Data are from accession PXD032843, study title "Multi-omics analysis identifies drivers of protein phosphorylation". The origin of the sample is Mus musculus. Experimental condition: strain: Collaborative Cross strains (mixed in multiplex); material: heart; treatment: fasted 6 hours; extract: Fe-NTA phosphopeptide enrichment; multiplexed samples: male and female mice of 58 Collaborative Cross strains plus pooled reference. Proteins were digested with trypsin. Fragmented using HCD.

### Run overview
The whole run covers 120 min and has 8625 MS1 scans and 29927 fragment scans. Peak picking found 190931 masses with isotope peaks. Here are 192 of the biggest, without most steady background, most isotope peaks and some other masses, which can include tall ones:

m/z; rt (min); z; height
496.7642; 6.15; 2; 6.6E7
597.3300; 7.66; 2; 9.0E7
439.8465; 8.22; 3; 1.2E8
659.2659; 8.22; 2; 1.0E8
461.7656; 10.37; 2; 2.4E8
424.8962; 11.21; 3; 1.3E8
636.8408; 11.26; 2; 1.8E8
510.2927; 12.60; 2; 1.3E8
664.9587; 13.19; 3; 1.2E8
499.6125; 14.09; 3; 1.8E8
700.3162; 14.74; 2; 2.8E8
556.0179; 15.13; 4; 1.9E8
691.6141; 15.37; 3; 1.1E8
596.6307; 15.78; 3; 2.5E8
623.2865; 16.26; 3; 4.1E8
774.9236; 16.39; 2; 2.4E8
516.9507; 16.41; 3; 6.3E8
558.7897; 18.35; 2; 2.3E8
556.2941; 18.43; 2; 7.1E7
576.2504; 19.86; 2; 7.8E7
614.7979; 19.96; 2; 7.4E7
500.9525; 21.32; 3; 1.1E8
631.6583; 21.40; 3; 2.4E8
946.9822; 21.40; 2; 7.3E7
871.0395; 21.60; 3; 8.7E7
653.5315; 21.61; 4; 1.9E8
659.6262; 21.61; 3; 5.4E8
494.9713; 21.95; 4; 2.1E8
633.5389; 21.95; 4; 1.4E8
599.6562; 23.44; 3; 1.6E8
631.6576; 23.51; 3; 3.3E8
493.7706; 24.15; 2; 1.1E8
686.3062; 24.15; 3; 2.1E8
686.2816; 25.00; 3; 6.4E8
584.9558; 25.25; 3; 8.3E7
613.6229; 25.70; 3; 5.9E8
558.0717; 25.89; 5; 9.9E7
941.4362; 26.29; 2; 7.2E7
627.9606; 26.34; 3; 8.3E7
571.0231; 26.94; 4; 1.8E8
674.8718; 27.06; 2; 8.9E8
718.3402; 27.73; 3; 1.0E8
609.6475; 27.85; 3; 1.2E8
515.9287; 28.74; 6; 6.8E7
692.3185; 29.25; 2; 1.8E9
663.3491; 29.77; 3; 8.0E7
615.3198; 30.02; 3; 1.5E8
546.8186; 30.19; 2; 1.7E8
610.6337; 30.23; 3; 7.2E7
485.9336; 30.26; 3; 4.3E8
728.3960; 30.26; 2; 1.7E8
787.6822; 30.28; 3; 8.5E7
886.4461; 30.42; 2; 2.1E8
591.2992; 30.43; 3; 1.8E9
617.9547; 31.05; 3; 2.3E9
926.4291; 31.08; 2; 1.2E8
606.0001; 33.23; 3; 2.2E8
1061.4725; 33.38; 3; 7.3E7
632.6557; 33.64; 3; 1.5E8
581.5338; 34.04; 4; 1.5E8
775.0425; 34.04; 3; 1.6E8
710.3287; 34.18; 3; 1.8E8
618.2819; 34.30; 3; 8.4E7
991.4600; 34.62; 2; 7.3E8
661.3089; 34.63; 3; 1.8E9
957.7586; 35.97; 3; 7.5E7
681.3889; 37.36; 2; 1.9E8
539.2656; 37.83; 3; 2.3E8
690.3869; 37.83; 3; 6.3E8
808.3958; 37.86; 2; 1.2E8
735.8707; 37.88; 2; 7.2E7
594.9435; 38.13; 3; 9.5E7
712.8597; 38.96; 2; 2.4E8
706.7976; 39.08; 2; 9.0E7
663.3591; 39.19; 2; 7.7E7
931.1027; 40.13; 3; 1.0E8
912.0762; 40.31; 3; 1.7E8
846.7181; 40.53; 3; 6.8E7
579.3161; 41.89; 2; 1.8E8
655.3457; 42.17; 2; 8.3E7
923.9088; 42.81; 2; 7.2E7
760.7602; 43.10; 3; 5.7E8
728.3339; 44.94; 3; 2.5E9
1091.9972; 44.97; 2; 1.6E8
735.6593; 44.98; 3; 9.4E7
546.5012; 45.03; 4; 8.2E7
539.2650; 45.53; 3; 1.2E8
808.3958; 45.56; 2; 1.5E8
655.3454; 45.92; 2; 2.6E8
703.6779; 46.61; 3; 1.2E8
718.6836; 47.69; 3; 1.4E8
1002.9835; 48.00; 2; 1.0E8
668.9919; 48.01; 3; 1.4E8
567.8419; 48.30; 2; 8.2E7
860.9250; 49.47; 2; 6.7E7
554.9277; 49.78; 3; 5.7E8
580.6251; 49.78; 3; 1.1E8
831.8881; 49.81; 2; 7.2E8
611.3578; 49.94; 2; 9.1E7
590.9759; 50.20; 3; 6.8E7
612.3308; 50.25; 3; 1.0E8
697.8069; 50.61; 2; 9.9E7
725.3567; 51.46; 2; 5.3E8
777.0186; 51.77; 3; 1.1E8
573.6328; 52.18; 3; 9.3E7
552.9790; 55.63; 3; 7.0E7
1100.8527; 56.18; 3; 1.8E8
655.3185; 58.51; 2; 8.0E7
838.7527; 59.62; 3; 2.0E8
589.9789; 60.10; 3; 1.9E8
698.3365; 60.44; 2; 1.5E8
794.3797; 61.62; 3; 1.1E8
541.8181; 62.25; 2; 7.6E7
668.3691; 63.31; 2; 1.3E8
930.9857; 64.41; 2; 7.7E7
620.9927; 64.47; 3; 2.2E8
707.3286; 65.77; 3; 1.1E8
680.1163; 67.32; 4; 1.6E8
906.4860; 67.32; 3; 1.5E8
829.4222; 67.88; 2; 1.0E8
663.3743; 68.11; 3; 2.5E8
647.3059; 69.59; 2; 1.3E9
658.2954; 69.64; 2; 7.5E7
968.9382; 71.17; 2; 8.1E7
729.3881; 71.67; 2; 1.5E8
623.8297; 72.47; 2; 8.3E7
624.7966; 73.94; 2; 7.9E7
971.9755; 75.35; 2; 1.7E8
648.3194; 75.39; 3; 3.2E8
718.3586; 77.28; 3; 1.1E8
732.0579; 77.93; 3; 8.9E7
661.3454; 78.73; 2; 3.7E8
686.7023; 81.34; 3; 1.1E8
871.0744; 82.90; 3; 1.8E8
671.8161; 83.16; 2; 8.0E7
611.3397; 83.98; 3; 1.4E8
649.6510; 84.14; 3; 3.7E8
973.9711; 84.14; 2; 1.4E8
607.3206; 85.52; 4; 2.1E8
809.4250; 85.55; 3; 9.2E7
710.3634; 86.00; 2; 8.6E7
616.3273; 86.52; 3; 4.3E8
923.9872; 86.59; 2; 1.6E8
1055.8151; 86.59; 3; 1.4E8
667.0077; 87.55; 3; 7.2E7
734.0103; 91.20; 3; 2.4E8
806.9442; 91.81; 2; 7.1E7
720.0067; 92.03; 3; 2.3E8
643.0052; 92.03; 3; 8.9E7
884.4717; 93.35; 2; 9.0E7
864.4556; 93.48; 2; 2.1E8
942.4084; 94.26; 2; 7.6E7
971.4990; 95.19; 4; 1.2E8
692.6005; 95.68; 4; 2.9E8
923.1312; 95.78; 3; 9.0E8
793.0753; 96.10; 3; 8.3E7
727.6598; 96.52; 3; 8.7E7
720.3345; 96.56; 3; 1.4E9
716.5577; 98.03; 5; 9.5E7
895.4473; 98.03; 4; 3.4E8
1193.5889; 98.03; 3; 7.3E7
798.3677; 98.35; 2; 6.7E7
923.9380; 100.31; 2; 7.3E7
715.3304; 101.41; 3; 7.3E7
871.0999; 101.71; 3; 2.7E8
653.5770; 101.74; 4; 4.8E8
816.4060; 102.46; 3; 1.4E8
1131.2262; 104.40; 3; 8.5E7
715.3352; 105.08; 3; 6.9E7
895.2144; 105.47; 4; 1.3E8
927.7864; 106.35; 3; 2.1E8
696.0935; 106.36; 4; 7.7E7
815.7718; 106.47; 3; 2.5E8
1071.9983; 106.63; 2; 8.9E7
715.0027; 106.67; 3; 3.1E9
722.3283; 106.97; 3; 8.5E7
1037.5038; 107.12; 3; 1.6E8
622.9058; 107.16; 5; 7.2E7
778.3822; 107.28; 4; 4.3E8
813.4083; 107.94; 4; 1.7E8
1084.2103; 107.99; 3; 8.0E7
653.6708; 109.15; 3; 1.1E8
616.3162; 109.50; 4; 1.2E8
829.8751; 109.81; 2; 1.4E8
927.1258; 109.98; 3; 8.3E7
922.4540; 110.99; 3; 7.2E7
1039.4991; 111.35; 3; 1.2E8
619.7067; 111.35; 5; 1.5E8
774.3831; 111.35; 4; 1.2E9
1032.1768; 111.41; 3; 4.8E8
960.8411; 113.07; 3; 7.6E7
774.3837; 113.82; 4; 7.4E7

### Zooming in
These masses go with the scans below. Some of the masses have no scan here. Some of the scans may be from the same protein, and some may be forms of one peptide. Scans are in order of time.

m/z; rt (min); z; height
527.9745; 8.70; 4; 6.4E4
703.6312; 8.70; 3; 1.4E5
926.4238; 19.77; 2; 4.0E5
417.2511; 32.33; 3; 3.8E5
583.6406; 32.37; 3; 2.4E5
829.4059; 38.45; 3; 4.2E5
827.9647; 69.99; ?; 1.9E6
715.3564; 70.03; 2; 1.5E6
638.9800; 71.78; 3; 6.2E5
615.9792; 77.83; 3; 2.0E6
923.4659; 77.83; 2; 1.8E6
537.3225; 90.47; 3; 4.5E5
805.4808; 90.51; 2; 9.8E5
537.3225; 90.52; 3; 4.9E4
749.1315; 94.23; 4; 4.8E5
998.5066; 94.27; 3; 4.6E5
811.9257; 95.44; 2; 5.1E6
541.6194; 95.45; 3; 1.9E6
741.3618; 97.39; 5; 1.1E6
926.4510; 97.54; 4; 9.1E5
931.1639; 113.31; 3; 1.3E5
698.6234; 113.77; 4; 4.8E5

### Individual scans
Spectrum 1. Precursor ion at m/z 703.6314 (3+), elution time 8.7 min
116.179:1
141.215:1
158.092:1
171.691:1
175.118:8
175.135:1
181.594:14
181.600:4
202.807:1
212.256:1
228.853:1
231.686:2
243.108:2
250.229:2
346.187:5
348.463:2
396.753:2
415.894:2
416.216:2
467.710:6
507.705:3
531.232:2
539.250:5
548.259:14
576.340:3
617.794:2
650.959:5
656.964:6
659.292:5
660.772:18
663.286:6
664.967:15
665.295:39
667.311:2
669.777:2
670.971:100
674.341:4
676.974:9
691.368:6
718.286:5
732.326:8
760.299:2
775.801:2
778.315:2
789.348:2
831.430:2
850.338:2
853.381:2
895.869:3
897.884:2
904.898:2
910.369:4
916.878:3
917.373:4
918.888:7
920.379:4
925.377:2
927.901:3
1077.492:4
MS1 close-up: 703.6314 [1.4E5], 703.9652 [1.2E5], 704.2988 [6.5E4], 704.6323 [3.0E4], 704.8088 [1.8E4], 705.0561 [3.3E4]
Peaks accounted for: 175.12: y1 | 548.26: y4 | 663.29: y5 | 778.32: y6 | 467.71: y7(2+) | 576.34: b2 | 691.37: b3 | 346.19: b3(2+) | 158.09: y1-17 | 531.23: y4-17 | 760.30: y6-18 | 660.77: y11-98(2+) | 718.29: y12-98(2+) | 775.80: y13-98(2+) | 674.34: b3-17 | 831.43: b5-98 | 416.22: b5-98(2+) | 1077.49: b7-98 | 539.25: b7-98(2+) | 732.33: b10-98(2+) | 789.35: b11-98(2+) | 853.38: b12-98(2+) | 670.97: p-98(3+) | 243.11: internal NQ
Interpretation: [TMTpro]-RDDAS[Phospho]MDRDDNQMR
How sure: confident, 99%
Other possibilities: none in contention
From: R3H domain-containing protein 2 (R3hdm2, Q80TM6)

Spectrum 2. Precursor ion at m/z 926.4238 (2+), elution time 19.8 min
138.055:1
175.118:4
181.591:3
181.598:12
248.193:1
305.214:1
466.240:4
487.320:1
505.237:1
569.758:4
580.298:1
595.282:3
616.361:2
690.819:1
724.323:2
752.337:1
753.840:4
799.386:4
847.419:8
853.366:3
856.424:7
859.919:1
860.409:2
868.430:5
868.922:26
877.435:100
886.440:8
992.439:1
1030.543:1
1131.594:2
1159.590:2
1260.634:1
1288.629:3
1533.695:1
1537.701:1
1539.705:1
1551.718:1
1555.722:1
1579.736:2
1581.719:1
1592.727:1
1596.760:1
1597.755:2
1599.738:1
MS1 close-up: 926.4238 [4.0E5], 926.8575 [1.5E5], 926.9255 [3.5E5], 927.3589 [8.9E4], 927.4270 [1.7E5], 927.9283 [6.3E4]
Peaks accounted for: 175.12: y1 | 466.24: y3 | 595.28: y4 | 724.32: y5 | 853.37: y6 | 505.24: y7(2+) | 569.76: y8(2+) | 690.82: y10(2+) | 992.44: y7-17 | 487.32: b2-98 | 616.36: b3-98 | 1030.54: b6-98 | 1159.59: b7-98 | 580.30: b7-98(2+) | 1288.63: b8-98 | 877.44: p-98(2+) | 305.21: intact tag
Interpretation: [TMTpro]-S[Phospho]IEEREEEYQR
How sure: confident, 99%
Other possibilities: none in contention
From: R3H domain-containing protein 2 (R3hdm2, Q80TM6) (or a close relative)

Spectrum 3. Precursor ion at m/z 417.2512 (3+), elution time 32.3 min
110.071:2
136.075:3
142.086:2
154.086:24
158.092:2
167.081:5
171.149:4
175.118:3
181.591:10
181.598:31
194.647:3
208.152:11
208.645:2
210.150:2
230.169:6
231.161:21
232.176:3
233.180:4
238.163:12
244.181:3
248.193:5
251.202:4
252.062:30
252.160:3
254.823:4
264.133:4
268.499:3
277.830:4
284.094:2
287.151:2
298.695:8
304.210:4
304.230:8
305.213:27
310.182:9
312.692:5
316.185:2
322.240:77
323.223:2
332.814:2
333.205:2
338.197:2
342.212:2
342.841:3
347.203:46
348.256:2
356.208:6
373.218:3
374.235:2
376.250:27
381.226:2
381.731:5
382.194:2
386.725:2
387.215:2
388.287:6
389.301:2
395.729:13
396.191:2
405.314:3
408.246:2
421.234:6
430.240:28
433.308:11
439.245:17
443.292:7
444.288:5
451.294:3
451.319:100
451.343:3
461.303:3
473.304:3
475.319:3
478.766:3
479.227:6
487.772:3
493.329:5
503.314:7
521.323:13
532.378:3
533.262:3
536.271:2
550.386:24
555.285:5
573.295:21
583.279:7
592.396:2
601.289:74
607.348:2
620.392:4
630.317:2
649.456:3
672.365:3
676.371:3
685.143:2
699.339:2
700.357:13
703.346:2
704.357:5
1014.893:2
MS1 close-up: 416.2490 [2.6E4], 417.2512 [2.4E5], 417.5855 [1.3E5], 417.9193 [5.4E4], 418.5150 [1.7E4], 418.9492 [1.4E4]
Peaks accounted for: none
Interpretation: unknown

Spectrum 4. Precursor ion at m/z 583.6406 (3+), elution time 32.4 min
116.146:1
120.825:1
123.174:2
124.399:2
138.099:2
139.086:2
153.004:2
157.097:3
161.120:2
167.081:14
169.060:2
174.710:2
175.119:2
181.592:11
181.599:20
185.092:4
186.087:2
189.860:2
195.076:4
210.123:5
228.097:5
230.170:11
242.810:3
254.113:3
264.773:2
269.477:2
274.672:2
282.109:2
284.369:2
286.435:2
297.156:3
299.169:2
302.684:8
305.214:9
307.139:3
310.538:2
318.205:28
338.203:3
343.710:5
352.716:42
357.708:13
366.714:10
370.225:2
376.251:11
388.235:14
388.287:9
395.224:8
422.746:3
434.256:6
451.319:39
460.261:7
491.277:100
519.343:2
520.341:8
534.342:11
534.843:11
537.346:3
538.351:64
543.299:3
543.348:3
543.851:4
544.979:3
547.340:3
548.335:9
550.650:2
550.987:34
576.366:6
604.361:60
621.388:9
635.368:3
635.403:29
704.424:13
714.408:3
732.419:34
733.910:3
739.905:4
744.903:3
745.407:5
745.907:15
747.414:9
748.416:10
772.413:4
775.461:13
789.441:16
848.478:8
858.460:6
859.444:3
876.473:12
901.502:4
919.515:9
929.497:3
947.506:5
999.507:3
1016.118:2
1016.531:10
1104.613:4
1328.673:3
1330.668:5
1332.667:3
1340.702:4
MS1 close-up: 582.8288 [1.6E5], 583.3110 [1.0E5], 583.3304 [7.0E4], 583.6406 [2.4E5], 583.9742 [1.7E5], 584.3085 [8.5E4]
Peaks accounted for: 451.32: y1 | 538.35: y2 | 635.40: y3 | 318.21: y3(2+) | 376.25: b1 | 491.28: b2 | 604.36: b3 | 732.42: b4 | 789.44: b5 | 876.47: b6 | 947.51: b7 | 520.34: y2-18 | 704.42: y4-98 | 352.72: y4-98(2+) | 775.46: y5-98 | 388.24: y5-98(2+) | 919.52: y7-98 | 460.26: y7-98(2+) | 714.41: b4-18 | 772.41: b5-17 | 858.46: b6-18 | 859.44: b6-17 | 929.50: b7-18 | 1016.53: b8-98 | 576.37: a3 | 848.48: a6 | 157.10: internal PS-28 | 167.08: internal PS-18 | 185.09: internal PS | 186.09: internal QG | 299.17: internal LQG | 305.21: intact tag
Interpretation: [TMTpro]-ADLQGSAS[Phospho]PSK[TMTpro]
How sure: confident, 99%
Other possibilities: none in contention
From: Phosphofurin acidic cluster sorting protein 1 (Pacs1, Q8K212)

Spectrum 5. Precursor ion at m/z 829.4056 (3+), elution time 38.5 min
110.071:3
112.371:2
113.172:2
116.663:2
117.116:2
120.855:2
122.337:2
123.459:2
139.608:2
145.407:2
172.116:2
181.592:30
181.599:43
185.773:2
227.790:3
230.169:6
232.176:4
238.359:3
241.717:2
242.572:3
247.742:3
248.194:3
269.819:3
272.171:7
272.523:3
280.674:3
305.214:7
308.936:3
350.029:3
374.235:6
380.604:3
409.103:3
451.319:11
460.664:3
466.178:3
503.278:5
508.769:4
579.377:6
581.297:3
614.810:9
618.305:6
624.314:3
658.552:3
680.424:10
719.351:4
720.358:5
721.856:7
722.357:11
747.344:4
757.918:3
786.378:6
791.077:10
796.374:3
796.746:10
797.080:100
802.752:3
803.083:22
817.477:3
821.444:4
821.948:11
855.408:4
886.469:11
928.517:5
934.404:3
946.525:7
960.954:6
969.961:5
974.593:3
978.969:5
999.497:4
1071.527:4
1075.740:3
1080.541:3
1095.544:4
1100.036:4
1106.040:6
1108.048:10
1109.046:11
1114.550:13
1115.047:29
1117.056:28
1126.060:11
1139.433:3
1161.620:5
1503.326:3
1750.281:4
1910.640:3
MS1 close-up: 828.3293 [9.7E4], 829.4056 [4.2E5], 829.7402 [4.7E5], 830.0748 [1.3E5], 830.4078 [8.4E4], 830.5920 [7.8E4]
Peaks accounted for: 451.32: y1 | 579.38: y2 | 680.42: y3 | 817.48: y4 | 946.53: y5 | 821.44: y11(2+) | 928.52: y5-18 | 503.28: b2-98 | 618.31: b3-98 | 747.34: b4-98 | 508.77: b6-98(2+) | 614.81: b8-98(2+) | 721.86: b10-98(2+) | 786.38: b11-98(2+) | 796.75: p-98(3+) | 110.07: imm. H | 305.21: intact tag | 722.36: b10-98(2+) M+1
Interpretation: [TMTpro]-S[Phospho]EDELRPDVDEHTQK[TMTpro]
How sure: confident, 99%
Other possibilities: none in contention
From: RalBP1-associated Eps domain-containing protein 1 (Reps1, O54916)

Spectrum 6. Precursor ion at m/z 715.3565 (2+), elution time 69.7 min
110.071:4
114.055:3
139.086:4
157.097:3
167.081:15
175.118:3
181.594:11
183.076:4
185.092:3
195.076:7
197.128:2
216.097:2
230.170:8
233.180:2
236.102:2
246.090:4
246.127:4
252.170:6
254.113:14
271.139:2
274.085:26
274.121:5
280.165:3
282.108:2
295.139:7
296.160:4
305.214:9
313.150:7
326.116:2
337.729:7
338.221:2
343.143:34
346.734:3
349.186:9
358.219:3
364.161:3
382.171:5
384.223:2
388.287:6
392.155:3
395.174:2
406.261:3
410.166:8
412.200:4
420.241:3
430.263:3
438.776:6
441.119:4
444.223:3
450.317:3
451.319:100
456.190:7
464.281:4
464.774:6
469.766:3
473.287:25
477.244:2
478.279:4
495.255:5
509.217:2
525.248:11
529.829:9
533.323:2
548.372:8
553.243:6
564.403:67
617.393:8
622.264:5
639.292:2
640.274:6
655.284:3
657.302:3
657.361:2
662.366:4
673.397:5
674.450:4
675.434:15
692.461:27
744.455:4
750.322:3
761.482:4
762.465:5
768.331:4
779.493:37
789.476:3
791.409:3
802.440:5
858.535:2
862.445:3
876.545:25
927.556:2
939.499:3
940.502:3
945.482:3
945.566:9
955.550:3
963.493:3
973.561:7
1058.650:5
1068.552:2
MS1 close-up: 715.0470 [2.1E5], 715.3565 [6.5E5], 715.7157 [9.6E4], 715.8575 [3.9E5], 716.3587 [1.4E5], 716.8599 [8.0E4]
Peaks accounted for: 451.32: y1 | 564.40: y2 | 692.46: y3 | 779.49: y4 | 876.55: y5 | 438.78: y5(2+) | 114.06: b1 | 274.09: b2 | 674.45: y3-18 | 675.43: y3-17 | 761.48: y4-18 | 762.47: y4-17 | 858.54: y5-18 | 430.26: y5-17(2+) | 945.57: y6-98 | 473.29: y6-98(2+) | 1058.65: y7-98 | 529.83: y7-98(2+) | 456.19: b4-98 | 553.24: b5-98 | 640.27: b6-98 | 768.33: b7-98 | 246.09: a2 | 157.10: internal PS-28 | 167.08: internal PS-18 | 185.09: internal PS | 216.10: internal SQ | 246.13: internal C[Carbamidomethyl]L-28 | 274.12: internal C[Carbamidomethyl]L | 295.14: internal PSQ-18 | 313.15: internal PSQ | 441.12: internal C[Carbamidomethyl]LS[Phospho] | 305.21: intact tag
Interpretation: [Acetyl]-AC[Carbamidomethyl]LS[Phospho]PSQLK[TMTpro]
How sure: confident, 99%
Other possibilities: none in contention
From: Phytanoyl-CoA dioxygenase domain-containing protein 1 (Phyhd1, Q9DB26)

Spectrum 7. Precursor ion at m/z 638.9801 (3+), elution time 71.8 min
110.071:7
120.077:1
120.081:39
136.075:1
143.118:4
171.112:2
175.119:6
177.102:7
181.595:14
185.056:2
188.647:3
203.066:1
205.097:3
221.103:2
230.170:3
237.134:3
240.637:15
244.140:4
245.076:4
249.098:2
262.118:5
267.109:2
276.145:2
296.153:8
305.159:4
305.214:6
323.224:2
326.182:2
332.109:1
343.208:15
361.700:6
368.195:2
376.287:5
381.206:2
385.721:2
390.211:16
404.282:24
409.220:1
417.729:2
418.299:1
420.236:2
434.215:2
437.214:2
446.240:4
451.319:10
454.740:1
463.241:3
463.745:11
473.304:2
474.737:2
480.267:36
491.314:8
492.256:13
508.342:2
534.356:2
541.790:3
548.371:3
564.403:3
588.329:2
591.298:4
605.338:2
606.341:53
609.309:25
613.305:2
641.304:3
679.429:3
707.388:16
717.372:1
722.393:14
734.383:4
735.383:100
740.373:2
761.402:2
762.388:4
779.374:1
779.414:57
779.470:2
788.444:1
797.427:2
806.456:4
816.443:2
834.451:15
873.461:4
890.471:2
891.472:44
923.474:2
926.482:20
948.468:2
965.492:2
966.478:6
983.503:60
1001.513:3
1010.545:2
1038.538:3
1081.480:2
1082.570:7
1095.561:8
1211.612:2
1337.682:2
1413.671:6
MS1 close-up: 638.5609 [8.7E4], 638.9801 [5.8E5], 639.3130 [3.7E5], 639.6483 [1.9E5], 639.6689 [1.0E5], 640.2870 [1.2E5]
Peaks accounted for: 175.12: y1 | 1081.48: y9 | 404.28: b1 | 491.31: b2 | 606.34: b3 | 735.38: b4 | 834.45: b5 | 891.47: b6 | 1038.54: b7 | 1095.56: b8 | 1337.68: b10 | 244.14: y2-98 | 343.21: y3-98 | 480.27: y4-98 | 240.64: y4-98(2+) | 609.31: y5-98 | 305.16: y5-98(2+) | 722.39: y6-98 | 361.70: y6-98(2+) | 779.41: y7-98 | 390.21: y7-98(2+) | 926.48: y8-98 | 463.75: y8-98(2+) | 983.50: y9-98 | 492.26: y9-98(2+) | 1082.57: y10-98 | 541.79: y10-98(2+) | 1211.61: y11-98 | 1413.67: y13-98 | 473.30: b2-18 | 588.33: b3-18 | 717.37: b4-18 | 816.44: b5-18 | 873.46: b6-18 | 376.29: a1 | 707.39: a4 | 806.46: a5 | 1010.55: a7 | 143.12: internal GL-28 | 171.11: internal GL | 177.10: internal GF-28 | 185.06: internal SD-18 | 203.07: internal SD | 205.10: internal GF | 237.13: internal HV | 245.08: internal DE | 249.10: internal EH-18 | 262.12: internal GFG | 267.11: internal EH | 332.11: internal SDE | 437.21: internal GLEH | 110.07: imm. H | 120.08: imm. F | 305.21: intact tag
Interpretation: [TMTpro]-VSDEVGFGLEHVS[Phospho]R
How sure: confident, 99%
Other possibilities: none in contention
From: Phosphofurin acidic cluster sorting protein 1 (Pacs1, Q8K212)

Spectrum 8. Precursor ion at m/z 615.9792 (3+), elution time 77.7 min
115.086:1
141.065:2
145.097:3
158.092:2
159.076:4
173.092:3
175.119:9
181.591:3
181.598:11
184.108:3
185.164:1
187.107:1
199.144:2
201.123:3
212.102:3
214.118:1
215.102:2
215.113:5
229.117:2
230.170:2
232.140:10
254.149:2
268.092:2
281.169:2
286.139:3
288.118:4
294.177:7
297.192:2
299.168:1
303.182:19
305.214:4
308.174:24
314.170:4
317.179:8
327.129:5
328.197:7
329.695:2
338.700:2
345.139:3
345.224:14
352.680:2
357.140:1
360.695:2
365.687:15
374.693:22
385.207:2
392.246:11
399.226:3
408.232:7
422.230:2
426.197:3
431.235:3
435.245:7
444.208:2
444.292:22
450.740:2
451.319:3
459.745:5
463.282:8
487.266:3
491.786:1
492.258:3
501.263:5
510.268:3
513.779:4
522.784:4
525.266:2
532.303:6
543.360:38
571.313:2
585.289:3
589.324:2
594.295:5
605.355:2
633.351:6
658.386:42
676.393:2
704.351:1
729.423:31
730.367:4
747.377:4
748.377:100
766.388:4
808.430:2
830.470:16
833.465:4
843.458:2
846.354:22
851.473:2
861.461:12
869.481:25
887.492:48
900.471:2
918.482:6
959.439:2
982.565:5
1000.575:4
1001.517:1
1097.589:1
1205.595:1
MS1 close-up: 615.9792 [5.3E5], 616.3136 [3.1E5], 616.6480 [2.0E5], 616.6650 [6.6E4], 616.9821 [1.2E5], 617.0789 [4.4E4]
Peaks accounted for: 175.12: y1 | 232.14: y2 | 345.22: y3 | 444.29: y4 | 543.36: y5 | 658.39: y6 | 329.70: y6(2+) | 729.42: y7 | 830.47: y8 | 887.49: y9 | 1000.58: y10 | 392.25: b1 | 463.28: b2 | 846.35: b5 | 959.44: b6 | 158.09: y1-17 | 215.11: y2-17 | 328.20: y3-17 | 869.48: y9-18 | 435.25: y9-18(2+) | 982.57: y10-18 | 491.79: y10-18(2+) | 1097.59: y11-18 | 532.30: b3-98 | 633.35: b4-98 | 748.38: b5-98 | 861.46: b6-98 | 918.48: b7-98 | 1205.60: b10-98 | 141.07: internal GT-18 | 145.10: internal TA-28 | 159.08: internal GT | 173.09: internal TA | 187.11: internal DV-28 | 199.14: internal VV | 201.12: internal DL-28 | 215.10: internal DV | 229.12: internal DL | 286.14: internal DLG | 288.12: internal TAD | 314.17: internal DVV | 345.14: internal GTAD | 385.21: internal ADVV | 305.21: intact tag
Interpretation: [TMTpro]-SAS[Phospho]TDLGTADVVLGR
How sure: probable, 85%
Other possibilities: [TMTpro]-SAST[Phospho]DLGTADVVLGR, unlikely, 15%
From: R3H domain-containing protein 2 (R3hdm2, Q80TM6)

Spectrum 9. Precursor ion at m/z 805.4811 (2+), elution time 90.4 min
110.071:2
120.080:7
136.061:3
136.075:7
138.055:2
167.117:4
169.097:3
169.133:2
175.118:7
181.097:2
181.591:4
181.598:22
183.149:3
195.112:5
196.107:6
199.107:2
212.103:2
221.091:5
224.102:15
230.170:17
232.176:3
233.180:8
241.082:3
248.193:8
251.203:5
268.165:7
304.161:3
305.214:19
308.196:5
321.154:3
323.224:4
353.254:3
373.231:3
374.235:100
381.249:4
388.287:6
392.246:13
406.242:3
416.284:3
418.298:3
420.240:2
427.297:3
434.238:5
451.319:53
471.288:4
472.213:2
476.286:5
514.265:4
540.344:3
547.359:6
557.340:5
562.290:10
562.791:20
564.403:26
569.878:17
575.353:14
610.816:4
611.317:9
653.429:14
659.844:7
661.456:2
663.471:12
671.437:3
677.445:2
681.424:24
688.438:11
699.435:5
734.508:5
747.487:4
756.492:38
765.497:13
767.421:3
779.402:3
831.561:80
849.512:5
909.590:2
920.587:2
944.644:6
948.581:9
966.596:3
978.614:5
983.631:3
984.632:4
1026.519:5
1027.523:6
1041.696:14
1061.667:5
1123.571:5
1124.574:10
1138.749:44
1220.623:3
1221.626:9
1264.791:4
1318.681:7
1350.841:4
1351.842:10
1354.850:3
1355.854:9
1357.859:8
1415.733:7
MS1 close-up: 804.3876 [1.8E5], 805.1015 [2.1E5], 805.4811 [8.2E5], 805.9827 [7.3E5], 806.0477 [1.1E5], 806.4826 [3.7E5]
Peaks accounted for: 451.32: y1 | 564.40: y2 | 663.47: y3 | 734.51: y4 | 831.56: y5 | 416.28: y5(2+) | 944.64: y6 | 1041.70: y7 | 1138.75: y8 | 569.88: y8(2+) | 472.21: b1 | 779.40: b4 | 471.29: b2-98 | 681.42: b4-98 | 849.51: b6-98 | 948.58: b7-98 | 1061.67: b8-98 | 756.49: p-98(2+) | 268.17: internal PAV | 308.20: internal PPL | 381.25: internal LPAV | 476.29: internal PPLPA | 575.35: internal PPLPAV | 305.21: intact tag
Interpretation: [TMTpro]-S[Phospho]PPLPAVIK[TMTpro]
How sure: confident, 99%
Other possibilities: none in contention
From: ATPase MORC2A (Morc2a, Q69ZX6)

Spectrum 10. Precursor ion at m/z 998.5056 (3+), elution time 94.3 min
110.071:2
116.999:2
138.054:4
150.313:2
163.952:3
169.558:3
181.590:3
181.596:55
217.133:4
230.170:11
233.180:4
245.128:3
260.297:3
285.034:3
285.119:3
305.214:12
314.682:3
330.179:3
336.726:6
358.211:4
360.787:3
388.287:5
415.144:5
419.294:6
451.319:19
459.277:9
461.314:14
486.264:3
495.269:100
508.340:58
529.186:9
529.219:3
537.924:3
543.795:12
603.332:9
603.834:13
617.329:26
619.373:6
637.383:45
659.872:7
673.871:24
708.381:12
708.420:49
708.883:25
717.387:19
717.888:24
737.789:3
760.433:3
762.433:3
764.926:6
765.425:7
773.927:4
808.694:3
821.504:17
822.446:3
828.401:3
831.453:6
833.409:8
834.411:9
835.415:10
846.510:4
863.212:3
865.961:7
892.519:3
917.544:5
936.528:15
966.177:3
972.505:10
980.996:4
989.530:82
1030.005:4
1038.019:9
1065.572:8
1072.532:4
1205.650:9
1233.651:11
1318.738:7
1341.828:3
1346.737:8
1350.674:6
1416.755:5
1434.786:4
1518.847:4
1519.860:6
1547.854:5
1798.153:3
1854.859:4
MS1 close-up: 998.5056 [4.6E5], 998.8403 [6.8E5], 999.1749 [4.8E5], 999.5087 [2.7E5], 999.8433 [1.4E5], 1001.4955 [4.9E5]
Peaks accounted for: 451.32: y1 | 508.34: y2 | 637.38: y3 | 708.42: y4 | 821.50: y5 | 936.53: y6 | 1065.57: y7 | 461.31: b1 | 989.53: b7 | 495.27: b7(2+) | 543.80: b8(2+) | 1233.65: b9 | 617.33: b9(2+) | 1346.74: b10 | 673.87: b10(2+) | 619.37: y3-18 | 1350.67: y10-17 | 972.51: b7-17 | 486.26: b7-18(2+) | 708.38: b11-98(2+) | 764.93: b12-98(2+) | 1038.02: b17-98(2+) | 1205.65: a9 | 1318.74: a10 | 217.13: internal PF-28 | 245.13: internal PF | 358.21: internal PFL | 305.21: intact tag | 765.43: b12-98(2+) M+1
Interpretation: [TMTpro]-RPAASSDPFLS[Phospho]LNSTEDLAEGK[TMTpro]
How sure: possible, 45%
Other possibilities: [TMTpro]-RPAASSDPFLSLNS[Phospho]TEDLAEGK[TMTpro], unlikely, 35%; [TMTpro]-RPAASSDPFLSLNST[Phospho]EDLAEGK[TMTpro], unlikely, 20%
From: Rho GTPase-activating protein 6 (Arhgap6, O54834)

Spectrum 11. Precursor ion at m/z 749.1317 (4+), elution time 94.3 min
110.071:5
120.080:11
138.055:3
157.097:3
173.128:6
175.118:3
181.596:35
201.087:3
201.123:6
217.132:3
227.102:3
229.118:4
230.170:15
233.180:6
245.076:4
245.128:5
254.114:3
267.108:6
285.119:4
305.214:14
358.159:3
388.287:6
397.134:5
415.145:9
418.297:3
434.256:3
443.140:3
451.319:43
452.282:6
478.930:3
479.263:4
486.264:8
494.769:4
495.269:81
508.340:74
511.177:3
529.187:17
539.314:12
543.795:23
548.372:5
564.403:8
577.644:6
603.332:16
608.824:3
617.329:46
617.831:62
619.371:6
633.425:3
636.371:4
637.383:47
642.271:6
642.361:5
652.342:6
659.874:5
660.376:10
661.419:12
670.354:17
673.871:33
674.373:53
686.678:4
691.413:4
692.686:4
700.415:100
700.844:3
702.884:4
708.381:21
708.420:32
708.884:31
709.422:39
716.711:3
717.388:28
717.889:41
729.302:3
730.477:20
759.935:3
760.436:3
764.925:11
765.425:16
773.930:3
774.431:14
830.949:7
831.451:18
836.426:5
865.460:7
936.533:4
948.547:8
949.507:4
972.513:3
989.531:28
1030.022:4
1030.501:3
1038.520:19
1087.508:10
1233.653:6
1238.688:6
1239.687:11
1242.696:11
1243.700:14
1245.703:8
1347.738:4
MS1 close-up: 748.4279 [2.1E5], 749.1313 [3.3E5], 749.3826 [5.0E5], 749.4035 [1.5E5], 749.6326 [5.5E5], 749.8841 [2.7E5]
Peaks accounted for: 451.32: y1 | 508.34: y2 | 637.38: y3 | 708.42: y4 | 936.53: y6 | 989.53: b7 | 495.27: b7(2+) | 543.80: b8(2+) | 1233.65: b9 | 617.33: b9(2+) | 673.87: b10(2+) | 717.39: b11(2+) | 773.93: b12(2+) | 830.95: b13(2+) | 619.37: y3-18 | 972.51: b7-17 | 486.26: b7-18(2+) | 708.38: b11-18(2+) | 764.93: b12-18(2+) | 865.46: b14-98(2+) | 173.13: internal LS-28 | 201.09: internal AE | 201.12: internal LS | 217.13: internal PF-28 | 229.12: internal DL | 245.08: internal ED | 245.13: internal PF | 358.16: internal EDL | 120.08: imm. F | 305.21: intact tag | 617.83: b9(2+) M+1 | 674.37: b10(2+) M+1 | 708.88: b11-18(2+) M+1 | 717.89: b11(2+) M+1 | 765.43: b12-18(2+) M+1
Interpretation: [TMTpro]-RPAASSDPFLSLNS[Phospho]TEDLAEGK[TMTpro]
How sure: likely, 80%
Other possibilities: [TMTpro]-RPAASSDPFLS[Phospho]LNSTEDLAEGK[TMTpro], unlikely, 10%; [TMTpro]-RPAASSDPFLSLNST[Phospho]EDLAEGK[TMTpro], unlikely, 10%
From: Rho GTPase-activating protein 6 (Arhgap6, O54834)

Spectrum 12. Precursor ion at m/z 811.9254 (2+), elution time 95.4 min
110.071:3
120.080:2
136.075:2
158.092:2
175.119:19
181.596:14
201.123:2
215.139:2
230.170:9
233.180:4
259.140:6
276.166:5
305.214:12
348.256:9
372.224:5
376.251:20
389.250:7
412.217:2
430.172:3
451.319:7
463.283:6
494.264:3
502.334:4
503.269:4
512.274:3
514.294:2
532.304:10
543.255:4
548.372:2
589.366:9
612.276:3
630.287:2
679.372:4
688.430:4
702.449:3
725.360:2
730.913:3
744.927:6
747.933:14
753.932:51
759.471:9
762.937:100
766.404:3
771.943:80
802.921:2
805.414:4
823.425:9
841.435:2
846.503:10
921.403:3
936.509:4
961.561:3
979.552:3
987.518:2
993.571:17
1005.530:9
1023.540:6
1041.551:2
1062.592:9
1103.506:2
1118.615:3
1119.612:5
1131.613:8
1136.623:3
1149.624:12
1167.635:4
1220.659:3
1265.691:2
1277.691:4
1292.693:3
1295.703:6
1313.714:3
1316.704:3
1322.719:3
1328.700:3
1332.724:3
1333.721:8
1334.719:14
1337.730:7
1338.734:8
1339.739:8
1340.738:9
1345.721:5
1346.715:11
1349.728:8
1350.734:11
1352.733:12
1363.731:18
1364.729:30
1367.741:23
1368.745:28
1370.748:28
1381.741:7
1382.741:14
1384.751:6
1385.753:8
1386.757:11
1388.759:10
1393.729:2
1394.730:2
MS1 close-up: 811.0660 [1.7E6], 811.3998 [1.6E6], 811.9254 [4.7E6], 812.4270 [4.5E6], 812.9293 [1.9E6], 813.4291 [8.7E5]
Peaks accounted for: 175.12: y1 | 276.17: y2 | 389.25: y3 | 502.33: y4 | 589.37: y5 | 702.45: y6 | 759.47: y7 | 846.50: y8 | 993.57: y9 | 376.25: b1 | 463.28: b2 | 630.29: b3 | 921.40: b6 | 158.09: y1-17 | 259.14: y2-17 | 372.22: y3-17 | 1062.59: y10-98 | 1149.62: y11-98 | 532.30: b3-98 | 612.28: b3-18 | 679.37: b4-98 | 766.40: b5-98 | 823.43: b6-98 | 936.51: b7-98 | 1023.54: b8-98 | 1103.51: b8-18 | 1136.62: b9-98 | 348.26: a1 | 762.94: p-98(2+) | 802.92: p-18(2+) | 120.08: imm. F | 305.21: intact tag
Interpretation: [TMTpro]-ASS[Phospho]FSGISILTR
How sure: confident, 98%
Other possibilities: none in contention
From: R3H domain-containing protein 2 (R3hdm2, Q80TM6)

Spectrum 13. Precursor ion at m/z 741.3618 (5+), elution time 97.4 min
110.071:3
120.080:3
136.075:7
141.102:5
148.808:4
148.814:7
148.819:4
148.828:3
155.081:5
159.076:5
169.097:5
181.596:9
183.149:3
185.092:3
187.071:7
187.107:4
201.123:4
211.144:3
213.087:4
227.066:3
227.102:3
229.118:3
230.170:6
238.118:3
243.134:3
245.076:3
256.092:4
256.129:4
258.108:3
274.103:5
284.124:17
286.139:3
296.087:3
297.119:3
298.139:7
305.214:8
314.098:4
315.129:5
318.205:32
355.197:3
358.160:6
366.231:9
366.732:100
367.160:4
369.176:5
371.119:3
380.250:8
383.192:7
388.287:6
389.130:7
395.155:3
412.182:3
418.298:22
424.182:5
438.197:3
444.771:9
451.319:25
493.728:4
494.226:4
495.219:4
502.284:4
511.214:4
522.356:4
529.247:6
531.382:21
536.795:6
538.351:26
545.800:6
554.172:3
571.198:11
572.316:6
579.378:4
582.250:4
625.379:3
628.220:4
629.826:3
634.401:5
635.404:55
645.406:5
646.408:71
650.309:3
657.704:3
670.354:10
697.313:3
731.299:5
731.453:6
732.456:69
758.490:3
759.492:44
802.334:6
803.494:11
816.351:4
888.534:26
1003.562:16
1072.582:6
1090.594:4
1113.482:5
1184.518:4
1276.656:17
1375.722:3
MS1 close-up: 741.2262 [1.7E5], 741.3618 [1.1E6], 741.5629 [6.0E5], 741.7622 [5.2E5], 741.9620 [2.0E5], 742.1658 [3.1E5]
Peaks accounted for: 451.32: y1 | 538.35: y2 | 635.40: y3 | 318.21: y3(2+) | 732.46: y4 | 366.73: y4(2+) | 803.49: y5 | 418.30: b1 | 531.38: b2 | 646.41: b3 | 759.49: b4 | 888.53: b5 | 1003.56: b6 | 1090.59: b7 | 1276.66: b9 | 1375.72: b10 | 1072.58: b7-18 | 141.10: internal PA-28 | 155.08: internal PG | 159.08: internal SA | 169.10: internal PA | 185.09: internal PS | 187.07: internal AD | 201.12: internal ID-28 | 227.07: internal ED-18 | 229.12: internal ID | 243.13: internal LE | 245.08: internal ED | 256.09: internal DSA-18 | 258.11: internal EQ | 274.10: internal DSA | 284.12: internal PGE | 286.14: internal ADV | 297.12: internal GEQ-18 | 298.14: internal PAE | 315.13: internal GEQ | 358.16: internal DLE | 369.18: internal PAEA | 383.19: internal PGEV | 389.13: internal DSAD | 412.18: internal GEQP | 136.08: imm. Y | 305.21: intact tag
Interpretation: [TMTpro]-LIDLEDSADVGEQPGEVGYSGS[Phospho]PAEAPPSK[TMTpro]
How sure: likely, 65%
Other possibilities: [TMTpro]-LIDLEDSADVGEQPGEVGYS[Phospho]GSPAEAPPSK[TMTpro], unlikely, 20%; [TMTpro]-LIDLEDSADVGEQPGEVGY[Phospho]SGSPAEAPPSK[TMTpro], unlikely, 15%
From: RalBP1-associated Eps domain-containing protein 1 (Reps1, O54916)

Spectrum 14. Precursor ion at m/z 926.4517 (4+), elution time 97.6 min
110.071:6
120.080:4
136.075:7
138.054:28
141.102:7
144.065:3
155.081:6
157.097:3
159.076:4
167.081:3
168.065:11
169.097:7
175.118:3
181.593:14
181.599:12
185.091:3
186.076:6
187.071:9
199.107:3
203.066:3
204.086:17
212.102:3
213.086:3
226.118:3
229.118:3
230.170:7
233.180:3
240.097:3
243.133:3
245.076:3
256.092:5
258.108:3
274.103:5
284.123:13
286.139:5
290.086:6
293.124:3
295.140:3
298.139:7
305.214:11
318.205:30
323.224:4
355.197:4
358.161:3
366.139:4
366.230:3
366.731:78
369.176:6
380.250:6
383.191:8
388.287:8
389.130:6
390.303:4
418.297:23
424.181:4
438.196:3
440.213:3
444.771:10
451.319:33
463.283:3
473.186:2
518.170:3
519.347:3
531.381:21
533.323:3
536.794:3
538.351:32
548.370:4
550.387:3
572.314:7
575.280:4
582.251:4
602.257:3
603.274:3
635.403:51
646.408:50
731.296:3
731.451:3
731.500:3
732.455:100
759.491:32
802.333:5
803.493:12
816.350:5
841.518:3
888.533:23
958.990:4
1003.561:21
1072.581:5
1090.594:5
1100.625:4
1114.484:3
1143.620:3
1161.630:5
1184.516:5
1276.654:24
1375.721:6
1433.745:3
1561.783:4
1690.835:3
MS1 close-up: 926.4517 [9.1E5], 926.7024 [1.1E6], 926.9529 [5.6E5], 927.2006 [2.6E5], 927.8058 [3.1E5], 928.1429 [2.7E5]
Peaks accounted for: 451.32: y1 | 538.35: y2 | 635.40: y3 | 318.21: y3(2+) | 732.46: y4 | 366.73: y4(2+) | 803.49: y5 | 1100.63: y8 | 418.30: b1 | 531.38: b2 | 646.41: b3 | 759.49: b4 | 888.53: b5 | 1003.56: b6 | 1090.59: b7 | 1161.63: b8 | 1276.65: b9 | 1375.72: b10 | 1561.78: b12 | 1072.58: b7-18 | 1143.62: b8-18 | 390.30: a1 | 731.50: a4 | 141.10: internal PA-28 | 155.08: internal PG | 157.10: internal VG | 159.08: internal SA | 167.08: internal PS-18 | 169.10: internal PA | 185.09: internal PS | 187.07: internal AD | 203.07: internal DS | 226.12: internal QP | 229.12: internal ID | 240.10: internal EQ-18 | 243.13: internal LE | 245.08: internal ED | 256.09: internal DSA-18 | 258.11: internal EQ | 274.10: internal DSA | 284.12: internal PGE | 286.14: internal ADV | 298.14: internal PAE | 358.16: internal DLE | 369.18: internal PAEA | 383.19: internal PGEV | 389.13: internal DSAD | 440.21: internal PGEVG | 473.19: internal DLED | 603.27: internal PGEVGY | 136.08: imm. Y | 305.21: intact tag
Interpretation: [TMTpro]-LIDLEDSADVGEQPGEVGYSGS[Phospho]PAEAPPSK[TMTpro]
How sure: likely, 70%
Other possibilities: [TMTpro]-LIDLEDSADVGEQPGEVGYS[Phospho]GSPAEAPPSK[TMTpro], unlikely, 25%; [TMTpro]-LIDLEDSADVGEQPGEVGY[Phospho]SGSPAEAPPSK[TMTpro], unlikely, 5%
From: RalBP1-associated Eps domain-containing protein 1 (Reps1, O54916)

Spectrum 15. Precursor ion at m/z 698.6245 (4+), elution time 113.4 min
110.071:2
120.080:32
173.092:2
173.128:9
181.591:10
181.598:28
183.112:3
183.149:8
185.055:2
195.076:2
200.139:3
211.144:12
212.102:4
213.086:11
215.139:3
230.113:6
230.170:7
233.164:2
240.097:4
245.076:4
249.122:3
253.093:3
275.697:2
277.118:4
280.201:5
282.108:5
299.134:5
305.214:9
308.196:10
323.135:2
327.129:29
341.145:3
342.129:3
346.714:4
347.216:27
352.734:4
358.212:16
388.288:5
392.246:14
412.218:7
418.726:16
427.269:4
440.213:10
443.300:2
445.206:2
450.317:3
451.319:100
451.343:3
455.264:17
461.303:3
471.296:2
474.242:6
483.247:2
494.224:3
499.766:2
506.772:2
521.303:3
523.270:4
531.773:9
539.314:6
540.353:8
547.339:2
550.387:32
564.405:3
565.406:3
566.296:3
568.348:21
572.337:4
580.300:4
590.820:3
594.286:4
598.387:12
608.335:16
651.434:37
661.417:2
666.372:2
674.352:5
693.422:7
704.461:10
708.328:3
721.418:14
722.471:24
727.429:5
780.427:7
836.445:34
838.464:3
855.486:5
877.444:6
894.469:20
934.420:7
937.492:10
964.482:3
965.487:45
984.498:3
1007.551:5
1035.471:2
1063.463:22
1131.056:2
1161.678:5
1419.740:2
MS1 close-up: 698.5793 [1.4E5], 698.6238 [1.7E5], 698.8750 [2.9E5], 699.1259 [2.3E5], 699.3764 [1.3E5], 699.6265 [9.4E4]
Peaks accounted for: 451.32: y1 | 550.39: y2 | 275.70: y2(2+) | 651.43: y3 | 722.47: y4 | 1161.68: y8 | 392.25: b1 | 539.31: b2 | 934.42: b5 | 1063.46: b6 | 704.46: y4-18 | 352.73: y4-18(2+) | 572.34: y8-18(2+) | 521.30: b2-18 | 608.34: b3-98 | 721.42: b4-98 | 836.45: b5-98 | 965.49: b6-98 | 1419.74: b10-98 | 1035.47: a6 | 173.09: internal AT | 183.15: internal PL-28 | 211.14: internal PL | 213.09: internal PD | 245.08: internal DE | 308.20: internal PPL | 327.13: internal PDN | 342.13: internal DEP | 358.21: internal PLF | 440.21: internal IPDN | 455.26: internal PPLF | 471.30: internal PLFI | 568.35: internal PPLFI | 120.08: imm. F | 305.21: intact tag
Interpretation: [TMTpro]-SFS[Phospho]LDEPPLFIPDNIATVK[TMTpro]
How sure: confident, 99%
Other possibilities: none in contention
From: PHD finger protein 3 (Phf3, B2RQG2)

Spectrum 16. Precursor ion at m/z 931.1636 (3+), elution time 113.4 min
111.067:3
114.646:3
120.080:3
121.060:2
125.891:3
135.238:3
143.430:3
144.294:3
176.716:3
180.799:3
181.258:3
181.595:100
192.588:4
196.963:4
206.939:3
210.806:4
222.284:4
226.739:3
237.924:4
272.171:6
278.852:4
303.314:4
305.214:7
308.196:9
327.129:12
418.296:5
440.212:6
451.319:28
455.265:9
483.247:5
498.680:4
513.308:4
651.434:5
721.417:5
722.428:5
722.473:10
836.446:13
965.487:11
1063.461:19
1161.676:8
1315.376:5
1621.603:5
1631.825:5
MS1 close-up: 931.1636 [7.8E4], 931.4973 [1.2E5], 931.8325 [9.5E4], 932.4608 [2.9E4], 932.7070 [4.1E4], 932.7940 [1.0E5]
Same neutral mass as scan 15, at another charge and at about the same time. The peaks in common include that scan's b6, y1, y3, y4 and y8.
Peaks accounted for: 451.32: y1 | 651.43: y3 | 722.47: y4 | 1161.68: y8 | 1063.46: b6 | 721.42: b4-98 | 836.45: b5-98 | 965.49: b6-98 | 308.20: internal PPL | 327.13: internal PDN | 440.21: internal IPDN | 455.27: internal PPLF | 120.08: imm. F | 305.21: intact tag
Interpretation: [TMTpro]-SFS[Phospho]LDEPPLFIPDNIATVK[TMTpro]
How sure: possible, 55%
Other possibilities: [TMTpro]-S[Phospho]FSLDEPPLFIPDNIATVK[TMTpro], unlikely, 35%
From: PHD finger protein 3 (Phf3, B2RQG2)

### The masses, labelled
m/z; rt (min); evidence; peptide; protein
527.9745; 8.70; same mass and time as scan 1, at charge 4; [TMTpro]-RDDAS[Phospho]MDRDDNQMR; R3hdm2
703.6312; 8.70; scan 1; [TMTpro]-RDDAS[Phospho]MDRDDNQMR; R3hdm2
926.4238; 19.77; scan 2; [TMTpro]-S[Phospho]IEEREEEYQR; R3hdm2 (or a close relative)
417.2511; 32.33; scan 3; no label; -
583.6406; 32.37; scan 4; [TMTpro]-ADLQGSAS[Phospho]PSK[TMTpro]; Pacs1
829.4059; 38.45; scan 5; [TMTpro]-S[Phospho]EDELRPDVDEHTQK[TMTpro]; Reps1
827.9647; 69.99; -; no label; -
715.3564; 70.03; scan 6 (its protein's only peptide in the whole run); [Acetyl]-AC[Carbamidomethyl]LS[Phospho]PSQLK[TMTpro]; Phyhd1 (rests on one peptide)
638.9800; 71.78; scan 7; [TMTpro]-VSDEVGFGLEHVS[Phospho]R; Pacs1
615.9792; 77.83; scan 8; [TMTpro]-SAS[Phospho]TDLGTADVVLGR (site uncertain); R3hdm2
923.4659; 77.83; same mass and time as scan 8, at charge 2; [TMTpro]-SAS[Phospho]TDLGTADVVLGR (site uncertain); R3hdm2
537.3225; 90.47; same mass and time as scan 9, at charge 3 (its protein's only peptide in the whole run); [TMTpro]-S[Phospho]PPLPAVIK[TMTpro]; Morc2a (rests on one peptide)
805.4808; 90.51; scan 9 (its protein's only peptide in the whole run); [TMTpro]-S[Phospho]PPLPAVIK[TMTpro]; Morc2a (rests on one peptide)
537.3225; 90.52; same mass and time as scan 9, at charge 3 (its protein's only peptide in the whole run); [TMTpro]-S[Phospho]PPLPAVIK[TMTpro]; Morc2a (rests on one peptide)
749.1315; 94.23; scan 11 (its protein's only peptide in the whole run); [TMTpro]-RPAASSDPFLSLNS[Phospho]TEDLAEGK[TMTpro] (site uncertain); Arhgap6 (rests on one peptide)
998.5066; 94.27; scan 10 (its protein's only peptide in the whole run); [TMTpro]-RPAASSDPFLS[Phospho]LNSTEDLAEGK[TMTpro] (site uncertain); Arhgap6 (rests on one peptide)
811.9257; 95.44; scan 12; [TMTpro]-ASS[Phospho]FSGISILTR; R3hdm2
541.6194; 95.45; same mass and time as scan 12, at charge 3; [TMTpro]-ASS[Phospho]FSGISILTR; R3hdm2
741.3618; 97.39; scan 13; [TMTpro]-LIDLEDSADVGEQPGEVGYSGS[Phospho]PAEAPPSK[TMTpro] (site uncertain); Reps1
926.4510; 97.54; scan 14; [TMTpro]-LIDLEDSADVGEQPGEVGYSGS[Phospho]PAEAPPSK[TMTpro] (site uncertain); Reps1
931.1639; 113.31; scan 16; [TMTpro]-SFS[Phospho]LDEPPLFIPDNIATVK[TMTpro] (site uncertain); Phf3
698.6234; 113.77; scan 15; [TMTpro]-SFS[Phospho]LDEPPLFIPDNIATVK[TMTpro]; Phf3

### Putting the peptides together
- Scans 1, 2, 8 and 12: 4 peptides of R3H domain-containing protein 2 (R3hdm2, Q80TM6). These scans cover residues 259-272, 283-293, 379-390 and 921-935 of its 1044 residues. 1 of the peptides could also come from a close relative.
- Scans 4 and 7: 2 peptides of Phosphofurin acidic cluster sorting protein 1 (Pacs1, Q8K212). These scans cover residues 341-354 and 486-496 of its 961 residues.
- Scans 5, 13 and 14: 2 peptides of RalBP1-associated Eps domain-containing protein 1 (Reps1, O54916). These scans cover residues 371-400 and 708-722 of its 795 residues.